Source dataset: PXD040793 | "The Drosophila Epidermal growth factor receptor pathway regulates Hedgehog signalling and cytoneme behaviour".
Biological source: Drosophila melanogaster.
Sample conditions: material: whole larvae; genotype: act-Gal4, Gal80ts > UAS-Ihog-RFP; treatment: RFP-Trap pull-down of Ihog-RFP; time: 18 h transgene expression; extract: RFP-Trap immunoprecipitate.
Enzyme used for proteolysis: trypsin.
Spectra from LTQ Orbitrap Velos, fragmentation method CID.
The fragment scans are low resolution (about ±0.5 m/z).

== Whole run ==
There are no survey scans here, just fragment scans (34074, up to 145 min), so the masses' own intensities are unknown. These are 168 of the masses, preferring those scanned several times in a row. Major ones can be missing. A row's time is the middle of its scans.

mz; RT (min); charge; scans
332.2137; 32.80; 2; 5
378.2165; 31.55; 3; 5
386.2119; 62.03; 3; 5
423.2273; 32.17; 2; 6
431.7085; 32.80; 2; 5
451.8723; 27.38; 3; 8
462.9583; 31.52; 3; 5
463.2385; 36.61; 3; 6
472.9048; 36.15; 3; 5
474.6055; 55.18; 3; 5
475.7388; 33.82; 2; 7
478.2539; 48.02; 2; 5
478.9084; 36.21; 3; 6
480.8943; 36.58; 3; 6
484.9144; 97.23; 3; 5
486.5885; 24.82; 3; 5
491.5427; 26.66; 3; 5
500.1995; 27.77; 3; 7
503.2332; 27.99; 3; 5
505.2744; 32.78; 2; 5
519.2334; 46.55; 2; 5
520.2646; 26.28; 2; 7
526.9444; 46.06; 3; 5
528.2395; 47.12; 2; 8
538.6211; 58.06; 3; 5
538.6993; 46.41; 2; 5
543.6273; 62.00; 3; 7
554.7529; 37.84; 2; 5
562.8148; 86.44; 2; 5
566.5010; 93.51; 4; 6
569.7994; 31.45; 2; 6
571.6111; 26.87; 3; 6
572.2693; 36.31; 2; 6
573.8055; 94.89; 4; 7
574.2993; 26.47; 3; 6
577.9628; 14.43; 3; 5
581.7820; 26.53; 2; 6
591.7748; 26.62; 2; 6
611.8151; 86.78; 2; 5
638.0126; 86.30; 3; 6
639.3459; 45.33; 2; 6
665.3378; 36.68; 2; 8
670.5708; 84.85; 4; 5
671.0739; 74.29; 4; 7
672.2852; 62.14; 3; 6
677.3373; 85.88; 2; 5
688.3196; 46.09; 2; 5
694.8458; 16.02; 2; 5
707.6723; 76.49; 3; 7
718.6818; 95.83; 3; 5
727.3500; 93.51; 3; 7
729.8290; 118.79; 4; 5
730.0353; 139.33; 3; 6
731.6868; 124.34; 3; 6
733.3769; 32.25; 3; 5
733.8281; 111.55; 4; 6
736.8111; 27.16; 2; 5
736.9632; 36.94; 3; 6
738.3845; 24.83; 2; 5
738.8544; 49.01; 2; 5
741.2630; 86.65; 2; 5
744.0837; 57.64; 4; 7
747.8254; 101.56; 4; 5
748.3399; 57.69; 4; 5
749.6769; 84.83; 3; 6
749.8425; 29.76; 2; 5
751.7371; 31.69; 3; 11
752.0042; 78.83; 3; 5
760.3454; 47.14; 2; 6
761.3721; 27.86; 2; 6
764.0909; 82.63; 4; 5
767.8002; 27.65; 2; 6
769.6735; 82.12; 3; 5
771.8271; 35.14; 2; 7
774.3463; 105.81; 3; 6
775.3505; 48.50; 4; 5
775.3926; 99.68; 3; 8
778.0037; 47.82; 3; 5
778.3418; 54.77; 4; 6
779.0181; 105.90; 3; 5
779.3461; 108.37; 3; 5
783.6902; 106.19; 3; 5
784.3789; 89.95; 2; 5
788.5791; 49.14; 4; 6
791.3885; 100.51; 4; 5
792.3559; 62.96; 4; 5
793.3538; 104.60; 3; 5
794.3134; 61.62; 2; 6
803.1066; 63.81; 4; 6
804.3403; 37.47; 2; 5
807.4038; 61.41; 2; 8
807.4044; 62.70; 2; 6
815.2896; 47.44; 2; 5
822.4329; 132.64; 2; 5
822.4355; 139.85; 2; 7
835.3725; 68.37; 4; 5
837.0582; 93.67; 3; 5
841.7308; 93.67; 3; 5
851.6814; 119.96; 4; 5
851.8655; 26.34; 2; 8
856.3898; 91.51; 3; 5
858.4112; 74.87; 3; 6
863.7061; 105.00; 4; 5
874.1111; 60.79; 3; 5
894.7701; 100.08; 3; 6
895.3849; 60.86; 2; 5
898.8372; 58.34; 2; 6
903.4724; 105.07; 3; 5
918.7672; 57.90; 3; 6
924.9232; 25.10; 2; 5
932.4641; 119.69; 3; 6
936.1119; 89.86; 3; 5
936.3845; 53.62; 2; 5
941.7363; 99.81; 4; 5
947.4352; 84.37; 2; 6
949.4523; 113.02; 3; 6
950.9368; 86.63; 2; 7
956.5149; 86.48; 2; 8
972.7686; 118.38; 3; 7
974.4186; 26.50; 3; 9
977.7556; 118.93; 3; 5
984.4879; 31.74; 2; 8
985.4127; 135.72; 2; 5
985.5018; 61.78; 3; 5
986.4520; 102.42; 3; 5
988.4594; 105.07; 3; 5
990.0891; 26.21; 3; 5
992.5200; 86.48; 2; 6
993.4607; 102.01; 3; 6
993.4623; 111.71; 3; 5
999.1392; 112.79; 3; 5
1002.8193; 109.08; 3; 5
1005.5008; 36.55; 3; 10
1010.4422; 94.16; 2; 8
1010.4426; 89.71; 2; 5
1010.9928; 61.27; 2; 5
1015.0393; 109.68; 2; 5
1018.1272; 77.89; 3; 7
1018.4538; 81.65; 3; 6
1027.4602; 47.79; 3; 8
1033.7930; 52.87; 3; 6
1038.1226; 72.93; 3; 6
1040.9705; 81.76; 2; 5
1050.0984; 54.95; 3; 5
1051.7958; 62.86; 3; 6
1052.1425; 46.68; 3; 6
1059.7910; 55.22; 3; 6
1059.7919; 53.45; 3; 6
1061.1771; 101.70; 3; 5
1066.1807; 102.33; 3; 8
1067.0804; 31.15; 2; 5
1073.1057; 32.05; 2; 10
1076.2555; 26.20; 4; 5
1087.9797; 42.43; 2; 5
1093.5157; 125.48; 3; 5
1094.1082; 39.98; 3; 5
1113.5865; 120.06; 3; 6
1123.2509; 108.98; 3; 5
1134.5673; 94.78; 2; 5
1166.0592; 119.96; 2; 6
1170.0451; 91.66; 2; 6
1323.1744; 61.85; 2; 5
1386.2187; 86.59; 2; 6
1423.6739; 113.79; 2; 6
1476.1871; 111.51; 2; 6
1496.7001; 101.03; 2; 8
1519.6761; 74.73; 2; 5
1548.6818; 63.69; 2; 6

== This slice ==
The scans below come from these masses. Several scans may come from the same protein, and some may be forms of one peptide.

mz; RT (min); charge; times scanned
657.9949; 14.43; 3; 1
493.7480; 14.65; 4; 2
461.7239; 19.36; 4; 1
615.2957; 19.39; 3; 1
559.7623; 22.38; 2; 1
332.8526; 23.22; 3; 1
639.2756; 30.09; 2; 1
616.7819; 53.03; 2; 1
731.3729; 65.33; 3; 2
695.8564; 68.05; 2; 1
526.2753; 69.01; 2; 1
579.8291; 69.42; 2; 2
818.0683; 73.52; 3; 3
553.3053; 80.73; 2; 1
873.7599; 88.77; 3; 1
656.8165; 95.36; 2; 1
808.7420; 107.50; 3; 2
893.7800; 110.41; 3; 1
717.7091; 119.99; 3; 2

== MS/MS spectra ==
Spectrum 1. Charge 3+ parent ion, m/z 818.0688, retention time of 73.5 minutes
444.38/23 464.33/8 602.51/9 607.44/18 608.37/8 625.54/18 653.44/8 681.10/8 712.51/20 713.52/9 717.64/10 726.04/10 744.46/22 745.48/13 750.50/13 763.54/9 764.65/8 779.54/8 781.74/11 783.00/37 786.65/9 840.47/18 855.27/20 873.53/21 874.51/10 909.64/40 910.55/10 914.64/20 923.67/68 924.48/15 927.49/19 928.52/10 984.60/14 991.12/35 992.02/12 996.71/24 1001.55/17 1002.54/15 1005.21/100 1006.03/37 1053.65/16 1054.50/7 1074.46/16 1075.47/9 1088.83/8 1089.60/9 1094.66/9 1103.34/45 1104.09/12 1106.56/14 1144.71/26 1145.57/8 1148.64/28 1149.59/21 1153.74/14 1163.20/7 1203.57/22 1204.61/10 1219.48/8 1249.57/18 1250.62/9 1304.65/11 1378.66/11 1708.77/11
Putative IDs: {"RPVSSGQQSFETFQEHYPVTK": "99%"}
Peak labels: y4 at 444.38 | y5 at 607.44 | y6 at 744.46 | y7 at 873.53 | y8 at 1001.55 | y9 at 1148.64 | y10 at 1249.57 | y10++ at 625.54 | y11 at 1378.66 | y12++ at 763.54 | b7 at 712.51 | b8 at 840.47 | b9 at 927.49 | b9++ at 464.33 | b10 at 1074.46 | b11 at 1203.57 | b11++ at 602.51 | b12 at 1304.65 | b15 at 1708.77 | b15++ at 855.27 | b16++ at 923.67 | b17++ at 1005.21 | b18++ at 1053.65 | b19++ at 1103.34 | b20++ at 1153.74 | b13-H2O++ at 717.64 | b16-H2O++ at 914.64 | b20-H2O++ at 1144.71 | y5 iso1 at 608.37 | b7 iso1 at 713.52 | y6 iso1 at 745.48 | y7 iso1 at 874.51 | b9 iso1 at 928.52 | b10 iso1 at 1075.47 | y9 iso1 at 1149.59 | b11 iso1 at 1204.61 | y10 iso1 at 1250.62

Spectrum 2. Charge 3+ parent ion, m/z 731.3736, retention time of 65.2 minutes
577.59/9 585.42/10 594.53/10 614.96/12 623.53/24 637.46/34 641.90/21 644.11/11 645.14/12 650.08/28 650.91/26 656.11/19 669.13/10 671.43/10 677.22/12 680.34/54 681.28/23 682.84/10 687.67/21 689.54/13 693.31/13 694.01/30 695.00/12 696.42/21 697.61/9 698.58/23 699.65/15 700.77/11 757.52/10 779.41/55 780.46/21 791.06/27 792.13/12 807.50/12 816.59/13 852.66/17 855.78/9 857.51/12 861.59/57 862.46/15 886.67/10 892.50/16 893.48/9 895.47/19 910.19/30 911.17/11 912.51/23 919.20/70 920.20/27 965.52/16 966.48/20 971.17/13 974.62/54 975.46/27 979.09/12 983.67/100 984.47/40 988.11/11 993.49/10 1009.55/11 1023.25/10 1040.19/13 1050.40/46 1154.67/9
Putative IDs: {"LLEDYKNEHGTIVGYQNAK": "99%"}
Peak labels: y6 at 680.34 | y7 at 779.41 | y8 at 892.50 | y9 at 993.49 | y10 at 1050.40 | y11++ at 594.53 | y15++ at 861.59 | y16++ at 919.20 | y17++ at 983.67 | y18++ at 1040.19 | y18+++ at 694.01 | b17++ at 988.11 | y6 iso1 at 681.28 | y7 iso1 at 780.46 | y8 iso1 at 893.48

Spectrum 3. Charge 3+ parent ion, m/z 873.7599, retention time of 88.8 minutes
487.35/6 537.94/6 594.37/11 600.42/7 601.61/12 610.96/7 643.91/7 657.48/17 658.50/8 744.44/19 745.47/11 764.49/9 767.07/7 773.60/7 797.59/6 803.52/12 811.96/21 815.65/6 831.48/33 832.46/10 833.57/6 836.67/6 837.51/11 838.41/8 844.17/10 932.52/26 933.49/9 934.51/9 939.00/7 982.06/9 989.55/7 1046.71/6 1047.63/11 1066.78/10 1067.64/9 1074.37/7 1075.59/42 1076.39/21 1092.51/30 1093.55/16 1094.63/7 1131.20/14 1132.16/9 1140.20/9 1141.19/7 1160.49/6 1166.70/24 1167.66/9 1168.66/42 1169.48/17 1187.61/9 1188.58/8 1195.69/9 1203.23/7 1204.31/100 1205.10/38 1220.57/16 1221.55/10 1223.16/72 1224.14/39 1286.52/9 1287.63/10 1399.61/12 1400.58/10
Putative IDs: {"LVAGEGDNC(+57.02)RDVIQC(+57.02)TSSGLQAIR": "99%"}
Peak labels: y4 at 487.35 | y5 at 600.42 | y6 at 657.48 | y7 at 744.44 | y8 at 831.48 | y9 at 932.52 | y10 at 1092.51 | y11 at 1220.57 | y11++ at 610.96 | y17++ at 989.55 | y19++ at 1075.59 | y20++ at 1140.20 | y21++ at 1168.66 | y22++ at 1204.31 | b11 at 1187.61 | b11++ at 594.37 | b12 at 1286.52 | b12++ at 643.91 | b13 at 1399.61 | b14++ at 764.49 | b18++ at 982.06 | b22++ at 1166.70 | b23++ at 1223.16 | b21++ or y20-H2O++ at 1131.20 | y6 iso1 at 658.50 | y7 iso1 at 745.47 | y8 iso1 at 832.46 | y9 iso1 at 933.49 | y10 iso1 at 1093.55 | b11 iso1 at 1188.58 | y11 iso1 at 1221.55 | b13 iso1 at 1400.58

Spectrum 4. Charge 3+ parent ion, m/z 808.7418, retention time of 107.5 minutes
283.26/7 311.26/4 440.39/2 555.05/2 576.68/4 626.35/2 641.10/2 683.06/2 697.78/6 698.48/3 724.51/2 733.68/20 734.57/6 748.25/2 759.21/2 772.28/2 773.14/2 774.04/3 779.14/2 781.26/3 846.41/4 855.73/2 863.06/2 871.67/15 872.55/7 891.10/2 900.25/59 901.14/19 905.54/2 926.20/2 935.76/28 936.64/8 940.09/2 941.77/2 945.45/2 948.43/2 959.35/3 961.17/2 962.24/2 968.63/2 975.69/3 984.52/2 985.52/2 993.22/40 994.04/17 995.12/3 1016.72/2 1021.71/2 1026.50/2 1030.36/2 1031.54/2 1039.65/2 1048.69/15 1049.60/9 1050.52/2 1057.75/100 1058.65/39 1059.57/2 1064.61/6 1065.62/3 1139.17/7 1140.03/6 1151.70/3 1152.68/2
Putative IDs: {"FYEDAGYLANESPIGHTVLLSK": "99%"}
Peak labels: y10 at 1064.61 | y11 at 1151.70 | y11++ at 576.68 | y14++ at 733.68 | y16++ at 871.67 | y17++ at 900.25 | y18++ at 935.76 | y19++ at 993.22 | y20++ at 1057.75 | y21++ at 1139.17 | b2 at 311.26 | b3 at 440.39 | b5 at 626.35 | b7 at 846.41 | b8 at 959.35 | b19++ at 1039.65 | y20-H2O++ at 1048.69 | a2 at 283.26 | y10 iso1 at 1065.62 | y11 iso1 at 1152.68

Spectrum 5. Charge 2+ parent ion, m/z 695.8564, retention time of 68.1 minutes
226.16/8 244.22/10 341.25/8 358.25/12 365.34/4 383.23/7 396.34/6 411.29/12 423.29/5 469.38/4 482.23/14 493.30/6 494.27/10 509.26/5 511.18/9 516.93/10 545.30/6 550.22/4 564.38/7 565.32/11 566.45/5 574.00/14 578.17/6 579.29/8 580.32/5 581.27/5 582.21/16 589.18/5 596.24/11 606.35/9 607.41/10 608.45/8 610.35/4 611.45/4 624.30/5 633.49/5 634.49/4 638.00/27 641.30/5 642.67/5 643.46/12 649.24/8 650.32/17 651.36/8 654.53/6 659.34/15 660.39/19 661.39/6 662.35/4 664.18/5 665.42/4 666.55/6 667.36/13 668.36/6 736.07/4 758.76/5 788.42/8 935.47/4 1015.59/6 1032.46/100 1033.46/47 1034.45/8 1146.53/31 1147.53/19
Putative IDs: {"DKNPFENGLVEK with an M+1 precursor": "99%"}
Peak labels: y5 at 545.30 | y6 at 659.34 | y7 at 788.42 | y8 at 935.47 | y9 at 1032.46 | y9++ at 516.93 | y10 at 1146.53 | y10++ at 574.00 | y11++ at 638.00 | b2 at 244.22 | b3 at 358.25 | y6-H2O at 641.30 | b2-H2O at 226.16 | b3-NH3 at 341.25 | y9 iso1 at 1033.46 | y10 iso1 at 1147.53

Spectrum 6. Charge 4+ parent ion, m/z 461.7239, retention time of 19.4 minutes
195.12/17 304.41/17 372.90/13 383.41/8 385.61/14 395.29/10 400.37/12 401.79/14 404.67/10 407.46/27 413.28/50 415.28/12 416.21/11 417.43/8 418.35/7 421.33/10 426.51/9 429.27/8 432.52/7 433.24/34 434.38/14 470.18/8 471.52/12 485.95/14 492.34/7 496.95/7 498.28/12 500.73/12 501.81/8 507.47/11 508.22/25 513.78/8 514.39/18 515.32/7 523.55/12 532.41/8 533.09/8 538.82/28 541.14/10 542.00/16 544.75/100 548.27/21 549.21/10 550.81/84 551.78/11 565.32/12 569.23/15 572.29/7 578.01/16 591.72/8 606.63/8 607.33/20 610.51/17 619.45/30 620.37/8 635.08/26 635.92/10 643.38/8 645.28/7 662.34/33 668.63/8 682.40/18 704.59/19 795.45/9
Putative IDs: {"GHEIAVHSITHNDEER": "99%"}
Peak labels: y3 at 433.24 | y4 at 548.27 | y5 at 662.34 | y6++ at 400.37 | y8++ at 507.47 | y9++ at 550.81 | y10++ at 619.45 | y10+++ at 413.28 | y12++ at 704.59 | b2 at 195.12 | b5 at 508.22 | b6 at 607.33 | b7++ at 372.90 | b10++ at 523.55 | b11++ at 591.72 | y5-NH3 at 645.28 | y3 iso1 at 434.38 | y4 iso1 at 549.21

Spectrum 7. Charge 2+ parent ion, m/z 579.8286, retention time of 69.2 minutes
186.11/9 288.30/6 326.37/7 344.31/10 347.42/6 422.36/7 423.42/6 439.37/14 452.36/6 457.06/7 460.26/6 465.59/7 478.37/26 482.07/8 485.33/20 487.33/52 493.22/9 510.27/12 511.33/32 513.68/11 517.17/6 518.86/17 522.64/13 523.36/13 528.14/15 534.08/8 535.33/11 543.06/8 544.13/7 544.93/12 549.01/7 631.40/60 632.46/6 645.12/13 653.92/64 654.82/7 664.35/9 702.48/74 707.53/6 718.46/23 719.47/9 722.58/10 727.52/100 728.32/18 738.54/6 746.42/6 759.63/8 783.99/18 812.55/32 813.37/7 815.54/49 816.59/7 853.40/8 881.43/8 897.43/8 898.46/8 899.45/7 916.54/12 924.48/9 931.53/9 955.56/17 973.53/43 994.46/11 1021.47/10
Putative IDs: {"NAGTLAGNLSIK": "99%"}
Peak labels: y4 at 460.26 | y6 at 631.40 | y7 at 702.48 | y8 at 815.54 | y9 at 916.54 | y10 at 973.53 | y10++ at 487.33 | b2 at 186.11 | b4 at 344.31 | b9 at 812.55 | y10-H2O at 955.56 | b5-H2O at 439.37 | b6-H2O at 510.27 | b10-H2O at 881.43 | b11-H2O at 994.46 | y6 iso1 at 632.46 | b9 iso1 at 813.37 | y8 iso1 at 816.59

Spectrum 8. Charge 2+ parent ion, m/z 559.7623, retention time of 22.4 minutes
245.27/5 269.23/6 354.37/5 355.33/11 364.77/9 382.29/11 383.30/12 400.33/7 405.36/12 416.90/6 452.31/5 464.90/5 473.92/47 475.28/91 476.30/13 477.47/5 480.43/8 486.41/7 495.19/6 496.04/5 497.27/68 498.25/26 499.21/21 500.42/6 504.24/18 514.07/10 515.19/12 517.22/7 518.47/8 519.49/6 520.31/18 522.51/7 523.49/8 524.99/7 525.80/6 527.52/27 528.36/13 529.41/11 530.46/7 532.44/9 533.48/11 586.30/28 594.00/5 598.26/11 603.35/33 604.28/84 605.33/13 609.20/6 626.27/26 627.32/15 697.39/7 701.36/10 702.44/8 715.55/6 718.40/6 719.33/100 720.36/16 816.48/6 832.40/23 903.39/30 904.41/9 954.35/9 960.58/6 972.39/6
Putative IDs: {"QSALDEPC(+57.02)AK": "99%"}
Peak labels: y4 at 475.28 | y5 at 604.28 | y6 at 719.33 | y7 at 832.40 | y7++ at 416.90 | y8 at 903.39 | y8++ at 452.31 | b4 at 400.33 | b5 at 515.19 | b9 at 972.39 | y5-H2O at 586.30 | b3-H2O at 269.23 | b4-H2O at 382.29 | b4-NH3 at 383.30 | b5-H2O at 497.27 | b6-H2O at 626.27 | b9-H2O at 954.35 | y4 iso1 at 476.30 | y5 iso1 at 605.33 | y6 iso1 at 720.36 | y8 iso1 at 904.41

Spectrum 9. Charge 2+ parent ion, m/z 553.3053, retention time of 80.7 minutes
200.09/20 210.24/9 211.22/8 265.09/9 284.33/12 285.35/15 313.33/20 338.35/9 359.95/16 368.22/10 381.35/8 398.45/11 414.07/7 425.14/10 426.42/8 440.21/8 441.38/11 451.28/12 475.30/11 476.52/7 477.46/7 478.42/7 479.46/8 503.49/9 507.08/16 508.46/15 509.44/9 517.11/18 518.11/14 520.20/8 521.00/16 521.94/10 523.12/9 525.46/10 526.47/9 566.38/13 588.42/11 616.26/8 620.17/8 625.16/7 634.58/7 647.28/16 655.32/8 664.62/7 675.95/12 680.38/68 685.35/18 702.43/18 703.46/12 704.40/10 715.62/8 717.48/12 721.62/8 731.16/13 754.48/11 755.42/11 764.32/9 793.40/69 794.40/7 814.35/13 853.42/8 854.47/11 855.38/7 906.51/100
Putative IDs: {"AQLINDLYR": "99%"}
Peak labels: y3 at 451.28 | y4 at 566.38 | y5 at 680.38 | y6 at 793.40 | y7 at 906.51 | b2 at 200.09 | b3 at 313.33 | b4 at 426.42 | b6 at 655.32 | y6 iso1 at 794.40

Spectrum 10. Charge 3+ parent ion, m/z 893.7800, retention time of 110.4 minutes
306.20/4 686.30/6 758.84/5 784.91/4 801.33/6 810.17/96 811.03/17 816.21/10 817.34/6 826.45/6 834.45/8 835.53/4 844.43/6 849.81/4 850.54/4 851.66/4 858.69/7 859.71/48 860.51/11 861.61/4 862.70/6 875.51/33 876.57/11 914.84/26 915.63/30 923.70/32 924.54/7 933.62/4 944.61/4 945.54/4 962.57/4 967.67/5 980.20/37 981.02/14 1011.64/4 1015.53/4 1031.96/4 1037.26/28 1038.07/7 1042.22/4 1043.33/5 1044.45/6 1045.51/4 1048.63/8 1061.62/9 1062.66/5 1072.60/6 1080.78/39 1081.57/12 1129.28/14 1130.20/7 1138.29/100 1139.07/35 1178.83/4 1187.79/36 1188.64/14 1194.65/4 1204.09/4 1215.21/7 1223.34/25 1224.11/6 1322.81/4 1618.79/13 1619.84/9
Putative IDs: {"SFAVDSNIQVPAEC(+57.02)IDIEDLSTKK": "90%"}
Peak labels: y8 at 933.62 | y9 at 1048.63 | y14 at 1618.79 | y14++ at 810.17 | y15++ at 859.71 | y16++ at 923.70 | y17++ at 980.20 | y18++ at 1037.26 | y19++ at 1080.78 | y20++ at 1138.29 | y21++ at 1187.79 | y22++ at 1223.34 | b3 at 306.20 | b8 at 834.45 | b9 at 962.57 | b10 at 1061.62 | y8-H2O at 915.63 | y15-H2O++ at 850.54 | y20-H2O++ at 1129.28 | b9-H2O at 944.61 | b9-NH3 at 945.54 | b10-NH3 at 1044.45 | y16-H2O++ or y16-NH3++ at 914.84 | b8 iso1 at 835.53 | b10-NH3 iso1 at 1045.51 | b10 iso1 at 1062.66 | y14 iso1 at 1619.84

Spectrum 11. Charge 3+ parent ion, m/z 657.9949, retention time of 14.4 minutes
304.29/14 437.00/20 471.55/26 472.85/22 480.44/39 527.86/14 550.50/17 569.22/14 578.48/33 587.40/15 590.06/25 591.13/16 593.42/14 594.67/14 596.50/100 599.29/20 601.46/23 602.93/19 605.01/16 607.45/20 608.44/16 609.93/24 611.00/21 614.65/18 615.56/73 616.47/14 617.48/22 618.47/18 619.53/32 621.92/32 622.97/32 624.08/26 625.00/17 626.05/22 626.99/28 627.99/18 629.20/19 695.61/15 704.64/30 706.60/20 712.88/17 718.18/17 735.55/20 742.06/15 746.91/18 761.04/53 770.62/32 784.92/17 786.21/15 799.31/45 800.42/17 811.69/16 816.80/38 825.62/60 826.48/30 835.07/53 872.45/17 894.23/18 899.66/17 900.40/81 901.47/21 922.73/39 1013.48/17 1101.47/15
Compared with scan 6, the neutral mass is about 128.10 Da heavier. Recurring here: that scan's y10++ and y12++. Moved by the same mass, divided by the ion's charge: that scan's b6 to 735.55 (b7 here), b7++ to 437.00 (b8++ here), b10++ to 587.40 (b11++ here).
Putative IDs: {"KGHEIAVHSITHNDEER": "99%"}
Peak labels: y2 at 304.29 | y6 at 799.31 | y7 at 900.40 | y8 at 1013.48 | y10++ at 619.53 | y12++ at 704.64 | y13++ at 761.04 | y14++ at 825.62 | y15++ at 894.23 | y15+++ at 596.50 | y16++ at 922.73 | y16+++ at 615.56 | b7 at 735.55 | b8 at 872.45 | b8++ at 437.00 | b9++ at 480.44 | b11++ at 587.40 | b13++ at 712.88 | b14++ at 770.62 | b15++ at 835.07 | b16++ at 899.66 | b11-H2O++ at 578.48 | y6 iso1 at 800.42 | y7 iso1 at 901.47

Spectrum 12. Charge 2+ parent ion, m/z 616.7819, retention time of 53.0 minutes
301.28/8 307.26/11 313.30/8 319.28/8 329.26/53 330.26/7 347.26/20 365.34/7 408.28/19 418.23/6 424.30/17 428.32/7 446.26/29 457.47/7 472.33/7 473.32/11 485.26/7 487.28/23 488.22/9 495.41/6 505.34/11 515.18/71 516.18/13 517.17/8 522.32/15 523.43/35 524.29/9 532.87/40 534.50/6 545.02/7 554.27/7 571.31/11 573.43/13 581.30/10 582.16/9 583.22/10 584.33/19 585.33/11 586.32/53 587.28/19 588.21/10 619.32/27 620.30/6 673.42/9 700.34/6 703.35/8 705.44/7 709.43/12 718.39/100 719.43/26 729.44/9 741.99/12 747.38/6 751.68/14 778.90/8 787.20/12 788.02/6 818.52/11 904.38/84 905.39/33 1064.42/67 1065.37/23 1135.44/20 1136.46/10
Putative IDs: {"PAC(+57.02)WVPNTC(+57.02)K": "99%"}
Peak labels: y2 at 307.26 | y3 at 408.28 | y4 at 522.32 | y5 at 619.32 | y6 at 718.39 | y7 at 904.38 | y8 at 1064.42 | y8++ at 532.87 | y9 at 1135.44 | b3 at 329.26 | b4 at 515.18 | y6-H2O at 700.34 | a4 at 487.28 | a3 or y5-H2O++ at 301.28 | b4 iso1 at 516.18 | y5 iso1 at 620.30 | y6 iso1 at 719.43 | y7 iso1 at 905.39 | y8 iso1 at 1065.37 | y9 iso1 at 1136.46

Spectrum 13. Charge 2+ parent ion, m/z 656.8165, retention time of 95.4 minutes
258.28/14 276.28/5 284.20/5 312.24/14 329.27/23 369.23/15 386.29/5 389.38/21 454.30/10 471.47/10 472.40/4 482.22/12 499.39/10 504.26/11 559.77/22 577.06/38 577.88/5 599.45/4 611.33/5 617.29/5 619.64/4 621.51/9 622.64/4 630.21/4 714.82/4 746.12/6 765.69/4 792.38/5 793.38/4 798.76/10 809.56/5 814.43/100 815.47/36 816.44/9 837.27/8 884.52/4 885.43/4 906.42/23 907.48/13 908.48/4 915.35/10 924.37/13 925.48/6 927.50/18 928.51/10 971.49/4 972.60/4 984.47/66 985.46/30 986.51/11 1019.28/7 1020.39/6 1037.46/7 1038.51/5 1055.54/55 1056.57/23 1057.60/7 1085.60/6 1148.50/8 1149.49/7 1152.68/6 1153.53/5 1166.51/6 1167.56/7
Putative IDs: {"C(+57.02)PAGLYFDIEK": "99%"}
Peak labels: y2 at 276.28 | y3 at 389.38 | y4 at 504.26 | y6 at 814.43 | y7 at 927.50 | y8 at 984.47 | y9 at 1055.54 | y10 at 1152.68 | y10++ at 577.06 | b3 at 329.27 | b4 at 386.29 | b5 at 499.39 | b7 at 809.56 | b8 at 924.37 | b10 at 1166.51 | b8-H2O at 906.42 | b10-H2O at 1148.50 | b2 or y2-H2O at 258.28 | y6 iso1 at 815.47 | b8-H2O iso1 at 907.48 | b8 iso1 at 925.48 | y7 iso1 at 928.51 | y8 iso1 at 985.46 | y9 iso1 at 1056.57 | b10-H2O iso1 at 1149.49

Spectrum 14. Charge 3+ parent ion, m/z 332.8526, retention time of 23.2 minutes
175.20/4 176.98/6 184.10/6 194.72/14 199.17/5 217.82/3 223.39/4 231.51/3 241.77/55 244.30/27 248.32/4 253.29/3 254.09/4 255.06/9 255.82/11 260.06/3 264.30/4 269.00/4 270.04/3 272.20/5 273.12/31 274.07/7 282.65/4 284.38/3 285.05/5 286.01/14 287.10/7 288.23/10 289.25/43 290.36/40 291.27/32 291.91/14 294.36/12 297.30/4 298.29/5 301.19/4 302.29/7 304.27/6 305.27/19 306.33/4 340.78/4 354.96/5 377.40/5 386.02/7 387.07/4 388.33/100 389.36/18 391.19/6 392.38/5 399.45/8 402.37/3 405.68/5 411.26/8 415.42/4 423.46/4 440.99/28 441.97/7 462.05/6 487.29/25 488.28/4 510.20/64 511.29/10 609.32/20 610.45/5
Putative IDs: {"C(+57.02)HLVVVNR": "99%"}
Peak labels: y1 at 175.20 | y2 at 289.25 | y3 at 388.33 | y3++ at 194.72 | y4 at 487.29 | y4++ at 244.30 | b3 at 411.26 | b4 at 510.20 | b4++ at 255.82 | b5 at 609.32 | b5++ at 305.27 | y3 iso1 at 389.36 | y4 iso1 at 488.28 | b4 iso1 at 511.29 | b5 iso1 at 610.45

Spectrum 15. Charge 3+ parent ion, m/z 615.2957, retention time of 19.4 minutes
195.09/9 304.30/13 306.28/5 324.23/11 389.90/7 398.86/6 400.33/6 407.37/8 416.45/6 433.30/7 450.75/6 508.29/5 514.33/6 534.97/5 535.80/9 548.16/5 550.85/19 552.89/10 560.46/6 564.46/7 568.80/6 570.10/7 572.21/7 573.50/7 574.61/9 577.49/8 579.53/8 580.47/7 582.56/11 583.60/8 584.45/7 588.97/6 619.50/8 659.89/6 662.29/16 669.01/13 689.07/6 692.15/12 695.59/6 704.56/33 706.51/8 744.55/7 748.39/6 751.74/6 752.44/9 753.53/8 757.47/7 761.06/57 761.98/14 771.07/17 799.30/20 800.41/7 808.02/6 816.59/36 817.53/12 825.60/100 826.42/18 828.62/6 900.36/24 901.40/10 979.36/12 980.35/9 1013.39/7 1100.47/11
Same neutral mass as scan 6, at another charge and at about the same time. Recurring here: scan 6's b2, b5, y3, y4, y5, y6++, y10++ and y12++.
Putative IDs: {"GHEIAVHSITHNDEER": "99%"}
Peak labels: y3 at 433.30 | y4 at 548.16 | y5 at 662.29 | y6 at 799.30 | y6++ at 400.33 | y7 at 900.36 | y7++ at 450.75 | y8 at 1013.39 | y9 at 1100.47 | y10++ at 619.50 | y11++ at 669.01 | y12++ at 704.56 | y13++ at 761.06 | y14++ at 825.60 | b2 at 195.09 | b3 at 324.23 | b5 at 508.29 | b8++ at 416.45 | b13++ at 706.51 | b14++ at 771.07 | y14-H2O++ at 816.59 | b6++ or y2 at 304.30 | y9++ or y14+++ at 550.85 | y6 iso1 at 800.41 | y7 iso1 at 901.40

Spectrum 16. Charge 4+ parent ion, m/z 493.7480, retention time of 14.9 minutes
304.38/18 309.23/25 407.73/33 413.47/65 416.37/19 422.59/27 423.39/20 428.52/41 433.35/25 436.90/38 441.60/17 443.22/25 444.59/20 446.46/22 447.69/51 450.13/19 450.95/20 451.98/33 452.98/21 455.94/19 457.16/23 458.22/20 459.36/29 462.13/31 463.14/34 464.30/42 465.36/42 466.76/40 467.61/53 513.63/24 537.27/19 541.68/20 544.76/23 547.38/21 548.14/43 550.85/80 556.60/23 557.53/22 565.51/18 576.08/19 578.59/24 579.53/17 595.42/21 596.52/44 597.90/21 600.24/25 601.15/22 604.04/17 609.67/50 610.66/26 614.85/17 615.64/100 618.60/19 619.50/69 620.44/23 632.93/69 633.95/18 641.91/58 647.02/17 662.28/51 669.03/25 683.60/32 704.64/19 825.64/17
Same neutral mass as scan 11, in a different charge state and at about the same time. Recurring here: that scan's b8++, y10++ and y15+++.
Putative IDs: {"KGHEIAVHSITHNDEER": "99%"}
Peak labels: y4 at 548.14 | y5 at 662.28 | y10++ at 619.50 | y10+++ at 413.47 | y11++ at 669.03 | y15+++ at 596.52 | b4 at 451.98 | b8++ at 436.90 | y9++ or y14+++ at 550.85

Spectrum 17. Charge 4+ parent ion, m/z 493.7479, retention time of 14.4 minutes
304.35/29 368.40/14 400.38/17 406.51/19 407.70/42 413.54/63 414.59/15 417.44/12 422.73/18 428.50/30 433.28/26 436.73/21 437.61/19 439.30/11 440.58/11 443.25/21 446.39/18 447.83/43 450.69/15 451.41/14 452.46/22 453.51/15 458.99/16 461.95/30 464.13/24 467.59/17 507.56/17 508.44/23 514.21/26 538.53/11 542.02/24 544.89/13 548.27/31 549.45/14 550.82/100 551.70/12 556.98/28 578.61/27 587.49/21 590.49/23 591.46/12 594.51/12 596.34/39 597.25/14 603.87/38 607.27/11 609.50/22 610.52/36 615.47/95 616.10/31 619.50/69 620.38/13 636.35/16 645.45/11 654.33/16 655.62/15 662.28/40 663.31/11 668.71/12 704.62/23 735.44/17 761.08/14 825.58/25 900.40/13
Same neutral mass as scan 11, in a different charge state and at about the same time. Recurring here: scan 11's b11++, y2, y7, y10++, y13++, y14++, y15+++ and y16+++.
Putative IDs: {"KGHEIAVHSITHNDEER": "99%"}
Peak labels: y2 at 304.35 | y3 at 433.28 | y4 at 548.27 | y5 at 662.28 | y7 at 900.40 | y8++ at 507.56 | y10++ at 619.50 | y10+++ at 413.54 | y13++ at 761.08 | y14++ at 825.58 | y15+++ at 596.34 | y16+++ at 615.47 | b6 at 636.35 | b7 at 735.44 | b7++ at 368.40 | b8++ at 436.73 | b11++ at 587.49 | y9++ or y14+++ at 550.82 | y4 iso1 at 549.45 | y5 iso1 at 663.31

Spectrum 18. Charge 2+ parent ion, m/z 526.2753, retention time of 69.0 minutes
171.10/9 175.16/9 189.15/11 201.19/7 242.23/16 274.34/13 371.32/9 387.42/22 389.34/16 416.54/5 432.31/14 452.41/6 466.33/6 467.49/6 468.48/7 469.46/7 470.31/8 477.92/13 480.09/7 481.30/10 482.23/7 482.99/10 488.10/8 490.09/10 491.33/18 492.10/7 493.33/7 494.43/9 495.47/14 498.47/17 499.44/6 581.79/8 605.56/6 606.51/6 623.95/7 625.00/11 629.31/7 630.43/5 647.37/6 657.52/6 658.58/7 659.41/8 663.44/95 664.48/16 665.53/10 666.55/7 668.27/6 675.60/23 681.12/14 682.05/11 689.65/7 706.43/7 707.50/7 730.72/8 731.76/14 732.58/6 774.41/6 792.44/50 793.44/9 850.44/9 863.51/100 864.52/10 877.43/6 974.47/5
Putative IDs: {"STAEFEIVR": "99%"}
Peak labels: y1 at 175.16 | y2 at 274.34 | y3 at 387.42 | y5 at 663.44 | y6 at 792.44 | y7 at 863.51 | y7++ at 432.31 | y8++ at 482.99 | b2 at 189.15 | b4 at 389.34 | b8 at 877.43 | y4-H2O at 498.47 | y6-H2O at 774.41 | b2-H2O at 171.10 | b3-H2O at 242.23 | b4-H2O at 371.32 | b6-H2O at 647.37 | y5 iso1 at 664.48 | y6 iso1 at 793.44 | y7 iso1 at 864.52

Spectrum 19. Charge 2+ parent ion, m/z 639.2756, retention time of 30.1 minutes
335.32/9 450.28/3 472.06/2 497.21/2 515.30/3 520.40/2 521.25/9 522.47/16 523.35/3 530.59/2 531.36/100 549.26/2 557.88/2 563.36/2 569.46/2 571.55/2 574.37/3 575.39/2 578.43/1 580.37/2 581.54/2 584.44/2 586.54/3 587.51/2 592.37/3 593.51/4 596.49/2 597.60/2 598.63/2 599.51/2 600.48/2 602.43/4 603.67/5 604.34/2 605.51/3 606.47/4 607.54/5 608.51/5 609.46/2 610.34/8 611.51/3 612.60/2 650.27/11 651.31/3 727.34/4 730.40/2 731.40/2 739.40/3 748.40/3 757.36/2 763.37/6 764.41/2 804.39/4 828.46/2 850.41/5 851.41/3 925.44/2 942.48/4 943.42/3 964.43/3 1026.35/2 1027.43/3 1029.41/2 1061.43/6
Putative IDs: {"DTPNSLEADC(+57.02)R": "99%"}
Peak labels: y2 at 335.32 | y3 at 450.28 | y4 at 521.25 | y5 at 650.27 | y6 at 763.37 | y7 at 850.41 | y8 at 964.43 | y9 at 1061.43 | y9++ at 531.36 | b5 at 515.30 | b7 at 757.36 | y9-H2O++ at 522.47 | b6-H2O at 610.34 | b7-H2O at 739.40 | b6-H2O iso1 at 611.51 | y5 iso1 at 651.31 | y6 iso1 at 764.41 | y7 iso1 at 851.41

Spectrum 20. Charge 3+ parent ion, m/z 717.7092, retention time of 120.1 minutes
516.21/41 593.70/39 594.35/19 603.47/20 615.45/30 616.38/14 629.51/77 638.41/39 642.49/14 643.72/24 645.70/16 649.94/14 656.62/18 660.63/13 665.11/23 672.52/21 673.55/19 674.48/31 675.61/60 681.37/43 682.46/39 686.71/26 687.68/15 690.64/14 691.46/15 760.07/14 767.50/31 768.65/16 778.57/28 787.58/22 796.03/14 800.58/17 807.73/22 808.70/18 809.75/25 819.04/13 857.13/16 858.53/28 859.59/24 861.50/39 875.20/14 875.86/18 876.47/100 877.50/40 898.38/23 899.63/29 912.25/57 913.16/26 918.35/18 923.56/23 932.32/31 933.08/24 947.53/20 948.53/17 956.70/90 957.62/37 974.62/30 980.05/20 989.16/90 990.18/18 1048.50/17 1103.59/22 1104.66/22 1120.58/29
Putative IDs: {"ADIHVDPILETAC(+57.02)TVDLLR": "99%"}
Peak labels: y5 at 615.45 | y7 at 876.47 | y8 at 947.53 | y9 at 1048.50 | b8 at 861.50 | b9 at 974.62 | b10 at 1103.59 | b12++ at 638.41 | b17++ at 932.32 | b18++ at 989.16 | b12-H2O++ at 629.51 | b14-H2O++ at 760.07 | y5 iso1 at 616.38 | y7 iso1 at 877.50

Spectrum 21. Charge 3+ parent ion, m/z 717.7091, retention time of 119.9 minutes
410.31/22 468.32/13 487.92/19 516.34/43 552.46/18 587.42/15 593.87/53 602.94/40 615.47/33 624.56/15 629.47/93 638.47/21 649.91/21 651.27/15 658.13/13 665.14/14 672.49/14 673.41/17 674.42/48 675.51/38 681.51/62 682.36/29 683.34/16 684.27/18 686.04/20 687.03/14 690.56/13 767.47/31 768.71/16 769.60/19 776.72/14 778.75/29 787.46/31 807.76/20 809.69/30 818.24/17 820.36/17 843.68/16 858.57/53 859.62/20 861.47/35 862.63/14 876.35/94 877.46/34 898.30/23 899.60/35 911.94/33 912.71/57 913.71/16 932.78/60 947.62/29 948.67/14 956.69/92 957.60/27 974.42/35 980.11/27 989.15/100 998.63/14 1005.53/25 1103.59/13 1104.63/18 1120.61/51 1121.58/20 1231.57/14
The same precursor as scan 20 and at about the same time. The peaks in common include that scan's b9, b10, b12++, b17++, b18++, y5, y7 and y8.
Putative IDs: {"ADIHVDPILETAC(+57.02)TVDLLR": "99%"}
Peak labels: y4 at 516.34 | y5 at 615.47 | y7 at 876.35 | y8 at 947.62 | b6 at 651.27 | b8 at 861.47 | b9 at 974.42 | b9++ at 487.92 | b10 at 1103.59 | b10++ at 552.46 | b11++ at 602.94 | b12++ at 638.47 | b17++ at 932.78 | b18++ at 989.15 | b18-H2O++ at 980.11 | b8 iso1 at 862.63 | y7 iso1 at 877.46 | y8 iso1 at 948.67

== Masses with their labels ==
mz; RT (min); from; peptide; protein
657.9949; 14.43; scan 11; KGHEIAVHSITHNDEER; serp
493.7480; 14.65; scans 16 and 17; KGHEIAVHSITHNDEER; serp
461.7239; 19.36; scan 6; GHEIAVHSITHNDEER; serp
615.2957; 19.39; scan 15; GHEIAVHSITHNDEER; serp
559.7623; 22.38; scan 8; QSALDEPC(+57.02)AK; Glg1
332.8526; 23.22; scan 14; C(+57.02)HLVVVNR; Glg1
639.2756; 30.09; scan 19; DTPNSLEADC(+57.02)R; Glg1
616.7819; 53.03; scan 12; PAC(+57.02)WVPNTC(+57.02)K; serp
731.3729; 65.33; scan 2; LLEDYKNEHGTIVGYQNAK; Gdh
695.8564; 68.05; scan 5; DKNPFENGLVEK with an M+1 precursor; AOX1
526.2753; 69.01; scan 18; STAEFEIVR; Arp1
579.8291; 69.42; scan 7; NAGTLAGNLSIK; AOX1
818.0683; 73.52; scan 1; RPVSSGQQSFETFQEHYPVTK; AOX1
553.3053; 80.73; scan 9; AQLINDLYR; Aminopeptidase (Q8MRN5)
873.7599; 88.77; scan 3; LVAGEGDNC(+57.02)RDVIQC(+57.02)TSSGLQAIR; serp
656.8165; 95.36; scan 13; C(+57.02)PAGLYFDIEK; serp
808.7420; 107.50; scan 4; FYEDAGYLANESPIGHTVLLSK; AOX1
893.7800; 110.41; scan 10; SFAVDSNIQVPAEC(+57.02)IDIEDLSTKK; AOX1
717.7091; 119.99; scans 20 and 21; ADIHVDPILETAC(+57.02)TVDLLR; Glg1

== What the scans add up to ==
- Scans 1, 4, 5, 7 and 10: 5 peptides of Aldehyde oxidase 1 (AOX1, Q9VF53). These scans cover residues 162-185, 323-334, 453-464, 523-543 and 845-866 of its 1273 residues.
- Scans 3, 6, 11, 12, 13, 15, 16 and 17: 5 peptides of RE22242p (serp, Q86P23). These scans cover residues 59-93, 256-272 and 497-506 of its 541 residues.
- Scans 8, 14, 19, 20 and 21: 4 peptides of Golgi complex-localized glycoprotein 1, isoform B (Glg1, M9PIG4). These scans cover residues 843-850, 903-912, 986-1004 and 1026-1036 of its 1107 residues.